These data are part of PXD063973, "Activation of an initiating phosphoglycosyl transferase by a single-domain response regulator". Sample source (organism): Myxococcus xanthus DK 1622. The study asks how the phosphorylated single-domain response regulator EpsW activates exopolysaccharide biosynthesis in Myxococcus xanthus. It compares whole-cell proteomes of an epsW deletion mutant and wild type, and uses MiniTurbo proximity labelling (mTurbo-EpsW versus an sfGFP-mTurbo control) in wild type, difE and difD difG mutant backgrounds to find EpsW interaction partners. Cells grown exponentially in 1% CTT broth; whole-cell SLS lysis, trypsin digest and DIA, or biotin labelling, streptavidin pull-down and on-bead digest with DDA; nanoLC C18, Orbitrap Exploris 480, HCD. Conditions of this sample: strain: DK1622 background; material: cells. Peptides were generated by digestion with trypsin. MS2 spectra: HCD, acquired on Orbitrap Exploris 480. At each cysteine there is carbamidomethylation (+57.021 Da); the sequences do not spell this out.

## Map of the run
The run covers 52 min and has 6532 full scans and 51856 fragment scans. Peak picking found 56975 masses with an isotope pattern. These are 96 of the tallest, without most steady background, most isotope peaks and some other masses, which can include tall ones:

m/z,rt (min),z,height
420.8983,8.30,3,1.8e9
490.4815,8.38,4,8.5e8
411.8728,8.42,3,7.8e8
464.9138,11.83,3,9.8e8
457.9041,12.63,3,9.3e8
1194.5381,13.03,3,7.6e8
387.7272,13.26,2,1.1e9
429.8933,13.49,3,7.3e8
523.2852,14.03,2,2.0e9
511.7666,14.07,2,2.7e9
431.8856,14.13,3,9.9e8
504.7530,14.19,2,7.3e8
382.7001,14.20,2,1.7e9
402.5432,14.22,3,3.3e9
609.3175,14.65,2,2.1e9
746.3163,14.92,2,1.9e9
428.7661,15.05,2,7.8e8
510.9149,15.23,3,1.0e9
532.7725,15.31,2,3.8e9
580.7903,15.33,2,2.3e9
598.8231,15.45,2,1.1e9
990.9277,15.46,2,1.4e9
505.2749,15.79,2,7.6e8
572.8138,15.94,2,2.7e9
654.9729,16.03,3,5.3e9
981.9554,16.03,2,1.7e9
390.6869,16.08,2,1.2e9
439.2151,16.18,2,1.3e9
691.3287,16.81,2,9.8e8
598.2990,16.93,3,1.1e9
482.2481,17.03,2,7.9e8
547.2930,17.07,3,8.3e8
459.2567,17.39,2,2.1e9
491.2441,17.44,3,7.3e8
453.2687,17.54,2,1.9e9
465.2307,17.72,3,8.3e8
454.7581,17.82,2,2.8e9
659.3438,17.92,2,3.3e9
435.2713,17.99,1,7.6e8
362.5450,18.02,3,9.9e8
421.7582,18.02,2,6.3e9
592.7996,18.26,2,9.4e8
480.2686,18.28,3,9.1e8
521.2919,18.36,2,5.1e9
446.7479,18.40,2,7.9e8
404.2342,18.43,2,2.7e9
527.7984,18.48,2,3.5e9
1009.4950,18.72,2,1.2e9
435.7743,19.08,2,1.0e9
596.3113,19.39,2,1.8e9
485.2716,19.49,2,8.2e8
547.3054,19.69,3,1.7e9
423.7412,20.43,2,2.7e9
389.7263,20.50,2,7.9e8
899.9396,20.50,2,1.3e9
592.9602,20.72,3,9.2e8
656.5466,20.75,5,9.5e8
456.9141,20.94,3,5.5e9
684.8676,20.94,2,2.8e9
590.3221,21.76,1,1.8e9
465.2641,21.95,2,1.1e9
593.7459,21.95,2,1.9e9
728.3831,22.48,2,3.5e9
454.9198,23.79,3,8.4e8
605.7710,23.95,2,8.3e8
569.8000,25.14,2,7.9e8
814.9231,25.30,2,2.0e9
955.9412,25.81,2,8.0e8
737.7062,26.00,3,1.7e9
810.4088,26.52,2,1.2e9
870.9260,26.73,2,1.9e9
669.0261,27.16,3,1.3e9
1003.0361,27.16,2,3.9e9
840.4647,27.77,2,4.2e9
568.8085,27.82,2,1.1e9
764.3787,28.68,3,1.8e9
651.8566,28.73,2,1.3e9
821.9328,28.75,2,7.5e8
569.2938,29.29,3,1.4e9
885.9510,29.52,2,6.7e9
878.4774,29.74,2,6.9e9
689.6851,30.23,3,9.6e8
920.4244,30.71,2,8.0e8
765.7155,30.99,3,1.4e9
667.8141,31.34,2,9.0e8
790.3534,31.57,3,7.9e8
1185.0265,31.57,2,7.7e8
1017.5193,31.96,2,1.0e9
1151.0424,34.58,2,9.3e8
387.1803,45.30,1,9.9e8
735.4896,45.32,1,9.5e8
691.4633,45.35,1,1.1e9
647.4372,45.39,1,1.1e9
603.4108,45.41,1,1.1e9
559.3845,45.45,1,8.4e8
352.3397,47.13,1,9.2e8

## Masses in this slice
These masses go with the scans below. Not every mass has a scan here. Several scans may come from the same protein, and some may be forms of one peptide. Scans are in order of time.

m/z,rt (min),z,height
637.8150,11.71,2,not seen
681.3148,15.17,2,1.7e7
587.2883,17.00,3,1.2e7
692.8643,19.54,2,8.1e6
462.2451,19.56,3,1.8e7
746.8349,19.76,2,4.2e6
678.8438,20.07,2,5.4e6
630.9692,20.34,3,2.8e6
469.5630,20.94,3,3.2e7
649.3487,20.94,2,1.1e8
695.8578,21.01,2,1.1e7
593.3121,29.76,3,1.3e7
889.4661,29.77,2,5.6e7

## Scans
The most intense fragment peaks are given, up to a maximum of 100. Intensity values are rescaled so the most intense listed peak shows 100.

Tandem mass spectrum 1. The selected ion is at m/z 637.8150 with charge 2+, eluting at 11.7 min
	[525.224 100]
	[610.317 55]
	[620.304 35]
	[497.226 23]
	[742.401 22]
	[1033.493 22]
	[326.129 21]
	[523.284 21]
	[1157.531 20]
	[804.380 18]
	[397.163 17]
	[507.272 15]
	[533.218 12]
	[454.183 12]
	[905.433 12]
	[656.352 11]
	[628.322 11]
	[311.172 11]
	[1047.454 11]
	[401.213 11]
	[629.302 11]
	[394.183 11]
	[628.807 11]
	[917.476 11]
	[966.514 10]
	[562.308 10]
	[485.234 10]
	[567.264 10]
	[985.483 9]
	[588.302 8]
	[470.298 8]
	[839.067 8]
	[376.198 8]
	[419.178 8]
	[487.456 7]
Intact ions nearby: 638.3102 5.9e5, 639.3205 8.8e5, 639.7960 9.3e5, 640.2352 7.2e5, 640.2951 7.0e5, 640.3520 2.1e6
Ion assignments: 419.18 y4; 533.22 y5; 1047.45 y10; 742.40 b7; 985.48 b9; 1157.53 b11; 628.81 prec-H2O++; 629.30 prec-NH3++
Proposed sequence: VKEAQSVNEGDV, strong
From: Biotin/lipoic acid binding domain protein (MXAN_5594, Q1D0U0)

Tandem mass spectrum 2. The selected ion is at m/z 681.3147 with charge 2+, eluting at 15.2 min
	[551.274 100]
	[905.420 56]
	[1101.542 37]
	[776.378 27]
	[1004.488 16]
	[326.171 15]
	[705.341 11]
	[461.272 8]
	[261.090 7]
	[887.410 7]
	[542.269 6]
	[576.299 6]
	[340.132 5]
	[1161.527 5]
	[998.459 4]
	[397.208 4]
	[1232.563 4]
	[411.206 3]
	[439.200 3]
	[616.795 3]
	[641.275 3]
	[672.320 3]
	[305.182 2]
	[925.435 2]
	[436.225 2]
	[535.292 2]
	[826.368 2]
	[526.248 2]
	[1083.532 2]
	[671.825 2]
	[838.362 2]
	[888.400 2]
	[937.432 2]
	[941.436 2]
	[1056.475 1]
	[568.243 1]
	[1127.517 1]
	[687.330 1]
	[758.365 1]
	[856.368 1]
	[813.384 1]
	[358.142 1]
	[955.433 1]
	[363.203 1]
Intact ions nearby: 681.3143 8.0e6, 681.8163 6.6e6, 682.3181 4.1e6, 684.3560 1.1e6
Ion assignments: 461.27 y5; 576.30 y6; 705.34 y7; 776.38 y8; 905.42 y9; 1004.49 y10; 1101.54 y11; 551.27 y11++; 616.80 y12++; 261.09 b2; 358.14 b3; 687.33 y7-H2O; 758.37 y8-H2O; 887.41 y9-H2O; 888.40 y9-NH3; 1083.53 y11-H2O; 542.27 y11-H2O++; 340.13 b3-H2O; 439.20 b4-H2O; 568.24 b5-H2O; 326.17 int PVE; 397.21 int PVEA; 526.25 int PVEAE; 641.28 int PVEAED
Proposed sequence: EMPVEAEDGGTVK, very strong
From: Biotin/lipoic acid binding domain protein (MXAN_5594, Q1D0U0)

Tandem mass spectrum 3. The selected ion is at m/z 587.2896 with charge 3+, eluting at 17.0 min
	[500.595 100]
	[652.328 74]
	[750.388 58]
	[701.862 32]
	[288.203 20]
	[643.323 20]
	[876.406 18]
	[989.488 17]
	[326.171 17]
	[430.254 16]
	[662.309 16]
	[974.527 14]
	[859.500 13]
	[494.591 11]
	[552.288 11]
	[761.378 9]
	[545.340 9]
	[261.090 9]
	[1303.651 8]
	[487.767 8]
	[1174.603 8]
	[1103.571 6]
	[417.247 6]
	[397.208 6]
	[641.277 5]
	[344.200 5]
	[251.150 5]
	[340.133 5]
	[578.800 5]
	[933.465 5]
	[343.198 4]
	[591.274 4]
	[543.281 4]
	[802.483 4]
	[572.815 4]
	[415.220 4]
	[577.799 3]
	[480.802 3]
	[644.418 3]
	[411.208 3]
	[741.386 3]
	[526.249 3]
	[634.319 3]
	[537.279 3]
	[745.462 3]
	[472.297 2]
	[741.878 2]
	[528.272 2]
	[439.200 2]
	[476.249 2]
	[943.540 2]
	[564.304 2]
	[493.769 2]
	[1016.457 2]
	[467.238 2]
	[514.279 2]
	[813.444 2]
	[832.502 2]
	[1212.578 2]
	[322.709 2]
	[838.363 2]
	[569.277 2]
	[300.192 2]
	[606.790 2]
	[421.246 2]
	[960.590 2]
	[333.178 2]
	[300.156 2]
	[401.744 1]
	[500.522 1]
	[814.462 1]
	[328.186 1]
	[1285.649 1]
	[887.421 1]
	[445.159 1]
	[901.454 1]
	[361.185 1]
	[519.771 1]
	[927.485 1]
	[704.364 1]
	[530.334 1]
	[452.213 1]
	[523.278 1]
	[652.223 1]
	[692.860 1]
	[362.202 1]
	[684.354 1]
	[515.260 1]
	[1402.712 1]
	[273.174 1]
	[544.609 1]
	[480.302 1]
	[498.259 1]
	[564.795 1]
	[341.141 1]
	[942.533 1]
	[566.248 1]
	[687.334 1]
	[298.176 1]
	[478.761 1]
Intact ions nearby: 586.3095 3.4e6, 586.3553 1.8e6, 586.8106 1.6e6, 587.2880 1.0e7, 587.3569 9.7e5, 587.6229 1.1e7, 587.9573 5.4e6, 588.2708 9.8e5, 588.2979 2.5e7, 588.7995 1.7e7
Compared with scan 2, the neutral mass is about 398.23 Da heavier. Shared peaks include scan 2's b2. Shifted by that mass: scan 2's y5 to 859.50 (y8 here), y6 to 974.53 (y9 here), y7 to 1103.57 (y10 here), y8 to 1174.60 (y11 here), y9 to 1303.65 (y12 here).
Ion assignments: 288.20 y2; 417.25 y3; 545.34 y4; 273.17 y4++; 322.71 y5++; 745.46 y6; 802.48 y7; 401.74 y7++; 859.50 y8; 430.25 y8++; 974.53 y9; 487.77 y9++; 1103.57 y10; 552.29 y10++; 1174.60 y11; 1303.65 y12; 652.33 y12++; 1402.71 y13; 701.86 y13++; 750.39 y14++; 500.60 y14+++; 261.09 b2; 421.25 y8-H2O++; 478.76 y9-H2O++; 543.28 y10-H2O++; 578.80 y11-H2O++; 1285.65 y12-H2O; 643.32 y12-H2O++; 692.86 y13-H2O++; 741.39 y14-H2O++; 741.88 y14-NH3++; 340.13 b3-H2O; 439.20 b4-H2O; 300.16 int VEA; 326.17 int PVE; 397.21 int PVEA; 445.16 int EAED; 526.25 int PVEAE; 641.28 int PVEAED
Proposed sequence: EMPVEAEDGGTVKEIR, very strong
From: Biotin/lipoic acid binding domain protein (MXAN_5594, Q1D0U0)

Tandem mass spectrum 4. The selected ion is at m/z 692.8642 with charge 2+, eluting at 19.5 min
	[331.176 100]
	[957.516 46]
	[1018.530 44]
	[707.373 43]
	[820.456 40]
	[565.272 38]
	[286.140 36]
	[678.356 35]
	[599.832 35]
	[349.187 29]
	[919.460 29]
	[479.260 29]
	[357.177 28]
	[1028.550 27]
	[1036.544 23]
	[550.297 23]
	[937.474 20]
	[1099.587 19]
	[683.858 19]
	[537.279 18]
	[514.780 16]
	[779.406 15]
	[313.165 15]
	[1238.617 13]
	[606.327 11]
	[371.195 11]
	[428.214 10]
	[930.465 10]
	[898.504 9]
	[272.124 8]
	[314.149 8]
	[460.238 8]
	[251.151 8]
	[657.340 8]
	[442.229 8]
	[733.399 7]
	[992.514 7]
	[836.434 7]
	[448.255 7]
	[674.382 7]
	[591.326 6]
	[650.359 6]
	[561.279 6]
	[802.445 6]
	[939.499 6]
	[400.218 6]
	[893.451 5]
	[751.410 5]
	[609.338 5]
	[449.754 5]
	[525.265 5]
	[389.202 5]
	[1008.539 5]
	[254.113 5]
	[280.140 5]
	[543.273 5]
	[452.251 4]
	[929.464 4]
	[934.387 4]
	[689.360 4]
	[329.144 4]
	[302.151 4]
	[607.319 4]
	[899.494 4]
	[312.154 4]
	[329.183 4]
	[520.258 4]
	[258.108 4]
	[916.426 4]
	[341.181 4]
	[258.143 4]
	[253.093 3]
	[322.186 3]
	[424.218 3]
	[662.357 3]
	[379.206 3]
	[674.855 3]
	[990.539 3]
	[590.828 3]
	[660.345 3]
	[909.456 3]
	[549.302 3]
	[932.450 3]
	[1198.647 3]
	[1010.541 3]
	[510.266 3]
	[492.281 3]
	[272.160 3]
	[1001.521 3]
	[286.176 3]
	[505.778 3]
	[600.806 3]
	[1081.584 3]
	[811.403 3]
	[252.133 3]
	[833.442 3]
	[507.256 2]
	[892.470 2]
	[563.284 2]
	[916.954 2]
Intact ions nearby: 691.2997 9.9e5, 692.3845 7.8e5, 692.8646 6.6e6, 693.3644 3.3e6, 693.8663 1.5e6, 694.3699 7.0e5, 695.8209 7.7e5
Ion assignments: 349.19 y2; 448.26 y3; 549.30 y4; 606.33 y5; 707.37 y6; 820.46 y7; 957.52 y8; 479.26 y8++; 1028.55 y9; 514.78 y9++; 1099.59 y10; 550.30 y10++; 1198.65 y11; 599.83 y11++; 657.34 y12++; 286.14 b3; 357.18 b4; 428.21 b5; 565.27 b6; 678.36 b7; 779.41 b8; 937.47 b10; 1036.54 b11; 1238.62 b12; 331.18 y2-H2O; 689.36 y6-H2O; 802.45 y7-H2O; 939.50 y8-H2O; 1010.54 y9-H2O; 505.78 y9-H2O++; 1081.58 y10-H2O; 590.83 y11-H2O++; 660.35 b7-H2O; 919.46 b10-H2O; 460.24 b10-H2O++; 1018.53 b11-H2O; 258.14 a3; 329.18 a4; 400.22 a5; 537.28 a6; 650.36 a7; 751.41 a8; 683.86 prec-H2O++; 251.15 int HI; 272.16 int ITG; 280.14 int AAH; 302.15 int VW[+15.9949]; 322.19 int AHI; 379.21 int VAAH
Proposed sequence: ADVAAHITGTVW[+15.9949]K, strong
From: Biotin/lipoic acid binding domain protein (MXAN_5594, Q1D0U0)

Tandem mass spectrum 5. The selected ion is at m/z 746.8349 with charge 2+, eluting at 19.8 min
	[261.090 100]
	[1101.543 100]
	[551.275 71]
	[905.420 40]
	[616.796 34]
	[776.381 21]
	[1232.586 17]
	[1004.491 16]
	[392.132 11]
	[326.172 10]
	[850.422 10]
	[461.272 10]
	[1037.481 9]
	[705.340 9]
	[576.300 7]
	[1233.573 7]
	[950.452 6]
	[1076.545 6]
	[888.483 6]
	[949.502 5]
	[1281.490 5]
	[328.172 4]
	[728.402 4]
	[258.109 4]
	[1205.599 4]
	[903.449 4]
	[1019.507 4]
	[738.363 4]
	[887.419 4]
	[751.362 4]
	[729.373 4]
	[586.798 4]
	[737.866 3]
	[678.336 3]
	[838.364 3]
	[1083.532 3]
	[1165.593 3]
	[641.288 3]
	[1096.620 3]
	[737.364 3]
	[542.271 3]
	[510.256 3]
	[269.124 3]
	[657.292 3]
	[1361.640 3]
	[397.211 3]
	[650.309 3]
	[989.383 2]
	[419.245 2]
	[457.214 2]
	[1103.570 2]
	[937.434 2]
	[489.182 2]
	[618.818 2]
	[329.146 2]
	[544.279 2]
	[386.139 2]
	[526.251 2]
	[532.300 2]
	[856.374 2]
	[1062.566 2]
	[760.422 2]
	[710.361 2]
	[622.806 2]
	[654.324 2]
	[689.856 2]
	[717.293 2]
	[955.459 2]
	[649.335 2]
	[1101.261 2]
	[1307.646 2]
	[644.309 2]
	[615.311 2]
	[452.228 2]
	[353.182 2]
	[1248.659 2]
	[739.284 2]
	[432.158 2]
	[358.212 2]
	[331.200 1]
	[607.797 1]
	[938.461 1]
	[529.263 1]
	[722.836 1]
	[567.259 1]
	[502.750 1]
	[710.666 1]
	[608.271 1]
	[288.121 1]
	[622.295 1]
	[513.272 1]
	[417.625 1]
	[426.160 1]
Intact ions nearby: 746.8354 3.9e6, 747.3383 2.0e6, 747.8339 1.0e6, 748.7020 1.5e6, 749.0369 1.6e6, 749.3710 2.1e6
Against scan 2, this peptide measures about 131.04 Da heavier. Shared peaks include that scan's y6, y7, y8, y9, y10, y11, y11++ and y12++. Shifted by that mass: scan 2's b2 to 392.13 (b3 here), b3 to 489.18 (b4 here).
Ion assignments: 461.27 y5; 576.30 y6; 705.34 y7; 776.38 y8; 905.42 y9; 1004.49 y10; 502.75 y10++; 1101.54 y11; 551.28 y11++; 1232.59 y12; 616.80 y12++; 1361.64 y13; 261.09 b2; 392.13 b3; 489.18 b4; 717.29 b6; 887.42 y9-H2O; 1083.53 y11-H2O; 542.27 y11-H2O++; 607.80 y12-H2O++; 326.17 int PVE; 397.21 int PVEA; 457.21 int EMPV; 526.25 int PVEAE
Proposed sequence: MEMPVEAEDGGTVK, very strong
From: Biotin/lipoic acid binding domain protein (MXAN_5594, Q1D0U0)

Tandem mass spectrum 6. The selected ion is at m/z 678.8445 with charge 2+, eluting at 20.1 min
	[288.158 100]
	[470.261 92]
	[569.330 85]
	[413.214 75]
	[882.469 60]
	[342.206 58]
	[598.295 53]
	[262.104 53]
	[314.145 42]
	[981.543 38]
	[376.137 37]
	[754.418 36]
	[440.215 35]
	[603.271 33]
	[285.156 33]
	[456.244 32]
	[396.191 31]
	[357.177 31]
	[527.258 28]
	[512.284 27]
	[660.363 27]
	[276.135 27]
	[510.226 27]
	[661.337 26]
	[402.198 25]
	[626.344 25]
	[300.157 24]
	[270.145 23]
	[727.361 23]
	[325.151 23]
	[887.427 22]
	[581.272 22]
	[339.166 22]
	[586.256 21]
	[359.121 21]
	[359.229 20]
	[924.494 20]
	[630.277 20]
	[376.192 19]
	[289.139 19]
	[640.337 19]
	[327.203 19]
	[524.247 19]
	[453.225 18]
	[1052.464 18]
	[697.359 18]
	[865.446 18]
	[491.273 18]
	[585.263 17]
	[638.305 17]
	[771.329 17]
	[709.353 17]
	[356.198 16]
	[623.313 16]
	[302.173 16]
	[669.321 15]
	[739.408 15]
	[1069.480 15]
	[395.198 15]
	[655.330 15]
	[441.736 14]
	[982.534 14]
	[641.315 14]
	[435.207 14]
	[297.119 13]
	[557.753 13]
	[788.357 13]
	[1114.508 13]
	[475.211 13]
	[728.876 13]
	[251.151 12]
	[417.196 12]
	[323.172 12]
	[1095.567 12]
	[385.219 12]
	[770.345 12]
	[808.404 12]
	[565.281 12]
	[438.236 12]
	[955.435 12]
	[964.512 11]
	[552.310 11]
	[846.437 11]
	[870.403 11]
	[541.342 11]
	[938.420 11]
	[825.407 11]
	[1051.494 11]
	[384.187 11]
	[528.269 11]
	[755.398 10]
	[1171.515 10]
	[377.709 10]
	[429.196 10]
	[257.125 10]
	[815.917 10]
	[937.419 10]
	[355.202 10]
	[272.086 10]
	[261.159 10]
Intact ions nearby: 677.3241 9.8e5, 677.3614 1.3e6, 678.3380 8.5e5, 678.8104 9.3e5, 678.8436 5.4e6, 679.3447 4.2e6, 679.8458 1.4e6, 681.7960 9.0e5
Ion assignments: 262.10 y3; 475.21 y5; 603.27 y6; 788.36 y8; 887.43 y9; 342.21 b3; 470.26 b4; 569.33 b5; 626.34 b6; 754.42 b7; 882.47 b8; 981.54 b9; 1095.57 b10; 359.12 y4-NH3; 585.26 y6-H2O; 586.26 y6-NH3; 770.35 y8-H2O; 771.33 y8-NH3; 870.40 y9-NH3; 552.31 b5-NH3; 865.45 b8-NH3; 964.51 b9-NH3; 285.16 int QVG; 314.15 int GQQ; 327.20 int VQV; 339.17 int EVQ-H2O; 357.18 int EVQ; 413.21 int QVGQ; 456.24 int EVQV
Proposed sequence: IEVQVGQQVNAGD, very strong
From: Biotin/lipoic acid binding domain protein (MXAN_5594, Q1D0U0)

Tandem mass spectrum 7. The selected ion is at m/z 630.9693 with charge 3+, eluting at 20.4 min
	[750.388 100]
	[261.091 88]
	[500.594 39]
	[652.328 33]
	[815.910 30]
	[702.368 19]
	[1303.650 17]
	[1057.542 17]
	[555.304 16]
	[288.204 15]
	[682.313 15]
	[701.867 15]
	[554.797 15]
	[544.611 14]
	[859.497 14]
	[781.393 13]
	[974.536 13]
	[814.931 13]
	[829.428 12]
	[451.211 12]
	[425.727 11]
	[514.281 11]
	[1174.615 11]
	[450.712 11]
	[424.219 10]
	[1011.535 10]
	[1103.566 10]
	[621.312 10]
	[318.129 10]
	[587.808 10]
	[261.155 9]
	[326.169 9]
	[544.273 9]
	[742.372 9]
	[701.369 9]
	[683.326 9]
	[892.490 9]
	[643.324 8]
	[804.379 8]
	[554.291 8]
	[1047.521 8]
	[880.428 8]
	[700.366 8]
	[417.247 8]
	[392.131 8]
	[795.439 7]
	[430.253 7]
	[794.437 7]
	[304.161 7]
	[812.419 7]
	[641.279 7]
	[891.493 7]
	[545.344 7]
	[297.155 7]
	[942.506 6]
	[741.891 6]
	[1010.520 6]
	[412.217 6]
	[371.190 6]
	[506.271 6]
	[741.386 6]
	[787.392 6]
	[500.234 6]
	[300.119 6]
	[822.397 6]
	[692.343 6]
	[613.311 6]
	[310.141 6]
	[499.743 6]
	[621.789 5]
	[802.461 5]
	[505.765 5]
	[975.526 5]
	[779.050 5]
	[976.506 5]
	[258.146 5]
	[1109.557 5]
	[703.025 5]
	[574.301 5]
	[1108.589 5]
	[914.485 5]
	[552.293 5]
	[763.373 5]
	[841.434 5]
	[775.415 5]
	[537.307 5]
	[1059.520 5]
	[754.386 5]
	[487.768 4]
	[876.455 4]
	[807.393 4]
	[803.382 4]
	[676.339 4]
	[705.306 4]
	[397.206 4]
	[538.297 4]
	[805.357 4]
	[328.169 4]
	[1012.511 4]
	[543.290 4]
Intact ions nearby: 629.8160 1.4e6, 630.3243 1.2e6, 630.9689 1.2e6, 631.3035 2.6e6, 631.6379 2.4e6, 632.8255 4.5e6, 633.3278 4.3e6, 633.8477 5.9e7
Against scan 3, the neutral mass is about 131.04 Da heavier. Recurring here: scan 3's y10, y10++, y11, y12, y12++, y13++, y14++ and y14+++. Moved by the same mass: that scan's b2 to 392.13 (b3 here).
Ion assignments: 288.20 y2; 417.25 y3; 545.34 y4; 859.50 y8; 430.25 y8++; 974.54 y9; 487.77 y9++; 1103.57 y10; 552.29 y10++; 1174.62 y11; 587.81 y11++; 1303.65 y12; 652.33 y12++; 701.87 y13++; 750.39 y14++; 500.59 y14+++; 815.91 y15++; 544.27 y15+++; 880.43 y16++; 261.09 b2; 392.13 b3; 543.29 y10-H2O++; 643.32 y12-H2O++; 741.39 y14-H2O++; 807.39 y15-NH3++; 258.15 int KE; 326.17 int PVE; 328.17 int MPV; 397.21 int PVEA; 641.28 int PVEAED; 544.61 y15+++ isotope; 702.37 y13++ isotope; 741.89 y14-H2O++ isotope
Proposed sequence: MEMPVEAEDGGTVKEIR, very strong
From: Biotin/lipoic acid binding domain protein (MXAN_5594, Q1D0U0)

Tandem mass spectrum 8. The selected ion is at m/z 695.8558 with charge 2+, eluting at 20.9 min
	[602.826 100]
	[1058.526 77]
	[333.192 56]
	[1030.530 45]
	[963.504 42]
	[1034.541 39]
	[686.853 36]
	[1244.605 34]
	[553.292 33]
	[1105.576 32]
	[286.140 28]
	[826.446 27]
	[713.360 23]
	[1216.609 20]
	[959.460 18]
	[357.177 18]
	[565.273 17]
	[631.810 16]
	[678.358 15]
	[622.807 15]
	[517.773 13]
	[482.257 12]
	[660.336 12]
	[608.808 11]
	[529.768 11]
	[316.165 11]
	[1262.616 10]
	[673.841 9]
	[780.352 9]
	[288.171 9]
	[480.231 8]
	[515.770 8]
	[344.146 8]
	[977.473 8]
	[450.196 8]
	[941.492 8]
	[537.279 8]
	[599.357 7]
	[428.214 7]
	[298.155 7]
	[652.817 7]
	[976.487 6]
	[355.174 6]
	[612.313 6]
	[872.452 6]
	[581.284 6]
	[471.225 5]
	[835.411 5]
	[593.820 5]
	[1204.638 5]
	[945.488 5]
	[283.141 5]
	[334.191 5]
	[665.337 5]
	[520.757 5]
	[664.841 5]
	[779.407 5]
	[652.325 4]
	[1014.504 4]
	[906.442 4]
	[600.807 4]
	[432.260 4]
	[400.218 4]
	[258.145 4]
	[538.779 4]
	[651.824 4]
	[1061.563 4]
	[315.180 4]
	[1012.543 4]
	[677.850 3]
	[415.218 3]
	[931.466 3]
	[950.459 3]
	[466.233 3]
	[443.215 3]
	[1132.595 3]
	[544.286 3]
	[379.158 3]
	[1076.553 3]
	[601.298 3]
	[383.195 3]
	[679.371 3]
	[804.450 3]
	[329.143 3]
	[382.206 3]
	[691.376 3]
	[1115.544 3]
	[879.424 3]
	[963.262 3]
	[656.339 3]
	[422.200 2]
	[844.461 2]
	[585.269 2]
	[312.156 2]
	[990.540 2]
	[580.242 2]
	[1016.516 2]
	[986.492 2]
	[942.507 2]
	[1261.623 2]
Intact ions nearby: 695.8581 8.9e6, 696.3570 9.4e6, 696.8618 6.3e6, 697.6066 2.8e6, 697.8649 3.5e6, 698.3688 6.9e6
Ion assignments: -
Proposed sequence: unassigned

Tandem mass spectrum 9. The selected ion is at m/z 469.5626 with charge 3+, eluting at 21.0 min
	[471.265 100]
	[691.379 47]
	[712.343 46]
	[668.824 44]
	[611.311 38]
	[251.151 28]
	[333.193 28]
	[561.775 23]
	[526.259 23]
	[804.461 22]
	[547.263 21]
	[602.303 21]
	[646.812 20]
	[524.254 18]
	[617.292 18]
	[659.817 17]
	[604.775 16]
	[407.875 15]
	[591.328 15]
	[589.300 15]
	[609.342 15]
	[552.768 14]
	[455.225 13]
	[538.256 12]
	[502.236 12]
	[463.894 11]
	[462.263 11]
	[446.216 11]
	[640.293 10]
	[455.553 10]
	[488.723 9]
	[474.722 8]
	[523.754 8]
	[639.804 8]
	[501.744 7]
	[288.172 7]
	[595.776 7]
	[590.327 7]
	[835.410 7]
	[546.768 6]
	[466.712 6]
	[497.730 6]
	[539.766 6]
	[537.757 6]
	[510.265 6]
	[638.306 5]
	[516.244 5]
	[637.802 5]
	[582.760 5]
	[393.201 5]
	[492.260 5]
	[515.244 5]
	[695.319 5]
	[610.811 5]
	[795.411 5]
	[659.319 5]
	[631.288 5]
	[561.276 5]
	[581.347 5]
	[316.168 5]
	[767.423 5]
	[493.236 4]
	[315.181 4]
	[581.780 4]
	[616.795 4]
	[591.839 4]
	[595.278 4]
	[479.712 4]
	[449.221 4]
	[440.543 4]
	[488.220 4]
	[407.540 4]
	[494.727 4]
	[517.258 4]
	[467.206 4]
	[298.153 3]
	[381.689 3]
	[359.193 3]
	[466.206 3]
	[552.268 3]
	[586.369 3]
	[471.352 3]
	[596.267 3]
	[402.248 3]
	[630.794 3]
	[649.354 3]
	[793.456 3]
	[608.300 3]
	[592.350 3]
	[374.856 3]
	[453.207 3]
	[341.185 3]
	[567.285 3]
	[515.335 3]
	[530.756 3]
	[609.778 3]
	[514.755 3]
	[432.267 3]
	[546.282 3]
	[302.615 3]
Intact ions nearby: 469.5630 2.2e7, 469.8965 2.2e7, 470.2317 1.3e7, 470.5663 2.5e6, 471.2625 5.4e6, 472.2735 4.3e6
Ion assignments: 333.19 y2; 432.27 y3; 590.33 y5; 691.38 y6; 804.46 y7; 471.27 y8++; 591.84 y11++; 488.22 b10++; 537.76 b11++; 630.79 b12++; 315.18 y2-H2O; 316.17 y2-NH3; 462.26 y8-H2O++; 659.32 y12-H2O++; 659.82 y12-NH3++; 463.89 prec-NH3+++; 359.19 int TGTV
Proposed sequence: ADVAAHITGTVWK with a calcium ion in place of two protons (+37.947 Da); the site is not settled, strong
From: Biotin/lipoic acid binding domain protein (MXAN_5594, Q1D0U0)

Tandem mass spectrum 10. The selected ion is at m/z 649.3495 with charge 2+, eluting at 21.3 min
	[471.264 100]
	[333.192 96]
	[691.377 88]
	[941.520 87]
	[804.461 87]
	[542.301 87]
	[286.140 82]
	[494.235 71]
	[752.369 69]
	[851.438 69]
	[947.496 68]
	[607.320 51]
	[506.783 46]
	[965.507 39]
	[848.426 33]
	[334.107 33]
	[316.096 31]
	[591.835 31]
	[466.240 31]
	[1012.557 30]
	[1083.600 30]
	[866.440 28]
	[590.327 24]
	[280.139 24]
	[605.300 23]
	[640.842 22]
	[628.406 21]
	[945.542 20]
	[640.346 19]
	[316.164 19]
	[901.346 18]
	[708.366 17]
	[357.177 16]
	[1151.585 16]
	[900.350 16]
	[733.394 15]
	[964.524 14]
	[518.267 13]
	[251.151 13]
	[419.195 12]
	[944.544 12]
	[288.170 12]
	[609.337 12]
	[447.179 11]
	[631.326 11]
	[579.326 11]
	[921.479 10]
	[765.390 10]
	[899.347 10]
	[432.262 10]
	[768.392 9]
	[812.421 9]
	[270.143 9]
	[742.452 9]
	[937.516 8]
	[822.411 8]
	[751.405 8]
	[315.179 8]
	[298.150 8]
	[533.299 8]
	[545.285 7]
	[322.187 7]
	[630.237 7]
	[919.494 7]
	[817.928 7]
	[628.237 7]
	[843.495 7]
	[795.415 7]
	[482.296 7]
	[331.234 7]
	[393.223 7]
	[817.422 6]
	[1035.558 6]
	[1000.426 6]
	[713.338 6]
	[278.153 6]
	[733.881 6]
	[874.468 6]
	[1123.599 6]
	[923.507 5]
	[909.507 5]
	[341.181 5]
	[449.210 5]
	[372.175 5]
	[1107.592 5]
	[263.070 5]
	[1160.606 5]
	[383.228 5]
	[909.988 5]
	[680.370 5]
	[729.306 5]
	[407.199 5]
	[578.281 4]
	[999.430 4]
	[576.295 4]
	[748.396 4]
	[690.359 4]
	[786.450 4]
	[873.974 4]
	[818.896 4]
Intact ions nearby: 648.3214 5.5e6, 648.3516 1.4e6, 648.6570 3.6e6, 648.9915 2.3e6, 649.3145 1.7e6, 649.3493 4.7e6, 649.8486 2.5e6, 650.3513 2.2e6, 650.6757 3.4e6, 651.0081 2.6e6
Against scan 4, this peptide measures about 87.03 Da lighter. Shifted by that mass, divided by the ion's charge: scan 4's b12 to 1151.59 (b11 here), y9 to 941.52 (y8 here), y9++ to 471.26 (y8++ here), y10 to 1012.56 (y9 here), y10++ to 506.78 (y9++ here).
Ion assignments: 333.19 y2; 432.26 y3; 590.33 y5; 691.38 y6; 804.46 y7; 941.52 y8; 471.26 y8++; 1012.56 y9; 506.78 y9++; 1083.60 y10; 542.30 y10++; 591.84 y11++; 286.14 b3; 357.18 b4; 494.24 b5; 607.32 b6; 708.37 b7; 765.39 b8; 866.44 b9; 965.51 b10; 1151.59 b11; 576.30 b11++; 315.18 y2-H2O; 316.16 y2-NH3; 786.45 y7-H2O; 923.51 y8-H2O; 690.36 b7-H2O; 848.43 b9-H2O; 947.50 b10-H2O; 466.24 a5; 579.33 a6; 680.37 a7; 937.52 a10; 640.35 prec-H2O++; 640.84 prec-NH3++; 251.15 int HI; 280.14 int AAH; 322.19 int AHI; 393.22 int AAHI
Proposed sequence: DVAAHITGTVWK, very strong
From: Biotin/lipoic acid binding domain protein (MXAN_5594, Q1D0U0)

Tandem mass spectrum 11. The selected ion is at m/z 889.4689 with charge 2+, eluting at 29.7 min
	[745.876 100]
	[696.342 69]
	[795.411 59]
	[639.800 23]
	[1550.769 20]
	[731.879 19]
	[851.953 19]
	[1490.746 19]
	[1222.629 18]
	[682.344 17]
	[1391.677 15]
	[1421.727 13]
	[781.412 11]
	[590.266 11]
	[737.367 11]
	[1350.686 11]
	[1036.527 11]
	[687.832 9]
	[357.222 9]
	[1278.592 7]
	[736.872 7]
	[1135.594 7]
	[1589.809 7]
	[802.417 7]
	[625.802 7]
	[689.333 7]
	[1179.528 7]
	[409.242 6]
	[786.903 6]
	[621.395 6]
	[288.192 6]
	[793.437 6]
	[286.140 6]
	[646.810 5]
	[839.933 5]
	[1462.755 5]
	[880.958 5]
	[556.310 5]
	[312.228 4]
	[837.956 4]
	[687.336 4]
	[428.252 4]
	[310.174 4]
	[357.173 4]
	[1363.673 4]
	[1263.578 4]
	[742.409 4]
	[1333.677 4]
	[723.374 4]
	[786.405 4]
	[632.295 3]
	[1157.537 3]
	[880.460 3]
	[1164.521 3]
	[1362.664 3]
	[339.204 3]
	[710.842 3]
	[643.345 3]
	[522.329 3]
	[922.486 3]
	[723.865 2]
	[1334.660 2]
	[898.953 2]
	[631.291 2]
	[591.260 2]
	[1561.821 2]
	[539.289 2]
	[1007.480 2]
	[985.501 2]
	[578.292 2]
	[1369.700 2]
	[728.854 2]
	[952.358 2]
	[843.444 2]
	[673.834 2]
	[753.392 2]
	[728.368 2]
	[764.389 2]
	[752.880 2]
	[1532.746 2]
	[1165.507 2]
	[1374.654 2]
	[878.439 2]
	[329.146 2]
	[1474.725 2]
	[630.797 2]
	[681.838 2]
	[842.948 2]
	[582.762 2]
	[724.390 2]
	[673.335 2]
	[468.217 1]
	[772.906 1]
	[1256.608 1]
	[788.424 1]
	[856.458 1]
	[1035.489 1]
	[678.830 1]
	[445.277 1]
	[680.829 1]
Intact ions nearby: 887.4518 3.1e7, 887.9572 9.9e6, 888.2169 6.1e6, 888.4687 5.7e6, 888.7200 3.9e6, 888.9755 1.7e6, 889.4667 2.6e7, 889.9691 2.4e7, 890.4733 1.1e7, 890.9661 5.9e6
Relative to scan 1, the neutral mass is about 503.31 Da heavier. Shared peaks include scan 1's b7. Shifted by that mass: that scan's y4 to 922.49 (y9 here), y5 to 1036.53 (y10 here), y10 to 1550.77 (y15 here).
Ion assignments: 288.19 y3; 922.49 y9; 1036.53 y10; 1135.59 y11; 1222.63 y12; 1350.69 y13; 1421.73 y14; 1550.77 y15; 839.93 y16++; 428.25 b4; 556.31 b5; 643.35 b6; 742.41 b7; 856.46 b8; 1007.48 b9; 1179.53 b11; 590.27 b11++; 1278.59 b12; 639.80 b12++; 1391.68 b13; 696.34 b13++; 1490.75 b14; 745.88 b14++; 1589.81 b15; 795.41 b15++; 851.95 b16++; 1532.75 y15-H2O; 339.20 b3-H2O; 630.80 b12-H2O++; 631.29 b12-NH3++; 1374.65 b13-NH3; 687.34 b13-H2O++; 687.83 b13-NH3++; 736.87 b14-H2O++; 737.37 b14-NH3++; 786.41 b15-H2O++; 786.90 b15-NH3++; 842.95 b16-H2O++; 843.44 b16-NH3++; 1462.76 a14; 1561.82 a15; 880.46 prec-H2O++; 880.96 prec-NH3++; 312.23 int VLV; 329.15 int EAQ
Proposed sequence: VKEAQSVNEGDVLVVLG, carrying a sodium ion in place of a proton (+21.982 Da) at an undetermined site, strong
From: Biotin/lipoic acid binding domain protein (MXAN_5594, Q1D0U0)

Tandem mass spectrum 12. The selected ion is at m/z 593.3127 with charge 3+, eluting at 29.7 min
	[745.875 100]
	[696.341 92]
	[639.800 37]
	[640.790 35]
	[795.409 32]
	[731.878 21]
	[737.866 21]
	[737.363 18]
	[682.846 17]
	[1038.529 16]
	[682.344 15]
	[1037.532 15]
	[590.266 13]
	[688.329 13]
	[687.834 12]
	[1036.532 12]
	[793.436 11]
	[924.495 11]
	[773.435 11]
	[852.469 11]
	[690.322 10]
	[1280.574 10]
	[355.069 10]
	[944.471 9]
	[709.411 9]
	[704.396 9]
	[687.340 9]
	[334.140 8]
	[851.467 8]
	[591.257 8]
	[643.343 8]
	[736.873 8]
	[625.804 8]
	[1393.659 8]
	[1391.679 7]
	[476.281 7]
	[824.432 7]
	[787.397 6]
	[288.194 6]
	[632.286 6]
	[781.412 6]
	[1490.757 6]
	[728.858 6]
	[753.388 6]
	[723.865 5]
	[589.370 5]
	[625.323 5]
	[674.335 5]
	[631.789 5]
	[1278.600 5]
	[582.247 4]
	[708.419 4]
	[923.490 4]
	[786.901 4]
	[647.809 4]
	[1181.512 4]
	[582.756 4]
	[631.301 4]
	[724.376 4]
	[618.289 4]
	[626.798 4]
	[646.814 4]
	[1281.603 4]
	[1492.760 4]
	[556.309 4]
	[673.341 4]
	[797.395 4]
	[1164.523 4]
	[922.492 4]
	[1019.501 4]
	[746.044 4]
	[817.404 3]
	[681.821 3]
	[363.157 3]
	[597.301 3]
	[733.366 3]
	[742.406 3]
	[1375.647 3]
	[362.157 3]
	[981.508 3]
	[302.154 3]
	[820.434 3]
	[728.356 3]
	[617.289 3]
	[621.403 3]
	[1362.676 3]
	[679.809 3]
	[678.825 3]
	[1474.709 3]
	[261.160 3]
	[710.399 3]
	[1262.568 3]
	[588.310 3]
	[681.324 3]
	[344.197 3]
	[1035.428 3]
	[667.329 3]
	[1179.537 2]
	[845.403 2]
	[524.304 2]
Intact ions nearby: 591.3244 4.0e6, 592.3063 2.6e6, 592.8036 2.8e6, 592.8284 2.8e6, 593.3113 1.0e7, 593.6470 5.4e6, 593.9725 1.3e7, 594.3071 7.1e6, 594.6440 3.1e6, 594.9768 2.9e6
The same neutral mass as scan 11, at another charge and at about the same time. A modification may sit on another residue here, which would move the fragments between the two sites. The peaks in common include scan 11's b13, b13++, b14, b14++, b15++, y3, y9 and y10.
Ion assignments: 288.19 y3; 793.44 y8; 922.49 y9; 1036.53 y10; 556.31 b5; 643.34 b6; 742.41 b7; 1179.54 b11; 590.27 b11++; 1278.60 b12; 639.80 b12++; 1391.68 b13; 696.34 b13++; 1490.76 b14; 745.88 b14++; 795.41 b15++; 1019.50 y10-NH3; 625.32 b6-H2O; 687.34 b13-H2O++; 687.83 b13-NH3++; 736.87 b14-H2O++; 737.36 b14-NH3++; 786.90 b15-NH3++; 688.33 b13-NH3++ isotope; 737.87 b14-NH3++ isotope; 787.40 b15-NH3++ isotope; 923.49 y9 isotope; 1037.53 y10 isotope; 1038.53 y10 2nd isotope
Proposed sequence: VKEAQSVNEGDVLVVLG with a sodium ion in place of a proton (+21.982 Da); the site is not settled, strong
From: Biotin/lipoic acid binding domain protein (MXAN_5594, Q1D0U0)

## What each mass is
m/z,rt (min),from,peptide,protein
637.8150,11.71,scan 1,VKEAQSVNEGDV,Biotin/lipoic acid binding domain protein (Q1D0U0)
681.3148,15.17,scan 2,EMPVEAEDGGTVK,Biotin/lipoic acid binding domain protein (Q1D0U0)
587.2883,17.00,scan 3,EMPVEAEDGGTVKEIR,Biotin/lipoic acid binding domain protein (Q1D0U0)
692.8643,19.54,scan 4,ADVAAHITGTVW[+15.9949]K,Biotin/lipoic acid binding domain protein (Q1D0U0)
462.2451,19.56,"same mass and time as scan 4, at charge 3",ADVAAHITGTVW[+15.9949]K,Biotin/lipoic acid binding domain protein (Q1D0U0)
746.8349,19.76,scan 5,MEMPVEAEDGGTVK,Biotin/lipoic acid binding domain protein (Q1D0U0)
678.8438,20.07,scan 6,IEVQVGQQVNAGD,Biotin/lipoic acid binding domain protein (Q1D0U0)
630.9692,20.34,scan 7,MEMPVEAEDGGTVKEIR,Biotin/lipoic acid binding domain protein (Q1D0U0)
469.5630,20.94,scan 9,ADVAAHITGTVWK with a calcium ion in place of two protons (+37.947 Da) (unlocalised),Biotin/lipoic acid binding domain protein (Q1D0U0)
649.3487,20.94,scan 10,DVAAHITGTVWK,Biotin/lipoic acid binding domain protein (Q1D0U0)
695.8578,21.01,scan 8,not assigned,-
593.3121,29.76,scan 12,"VKEAQSVNEGDVLVVLG plus a sodium ion in place of a proton (+21.982 Da), site not determined",Biotin/lipoic acid binding domain protein (Q1D0U0)
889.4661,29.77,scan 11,VKEAQSVNEGDVLVVLG + a sodium ion in place of a proton (+21.982 Da) (site open),Biotin/lipoic acid binding domain protein (Q1D0U0)

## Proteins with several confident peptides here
- Scans 1, 2, 3, 4, 5, 6, 7, 9, 10, 11 and 12: 9 peptides of Biotin/lipoic acid binding domain protein (MXAN_5594, Q1D0U0). These scans cover residues 2-27 and 37-70 of its 70 residues.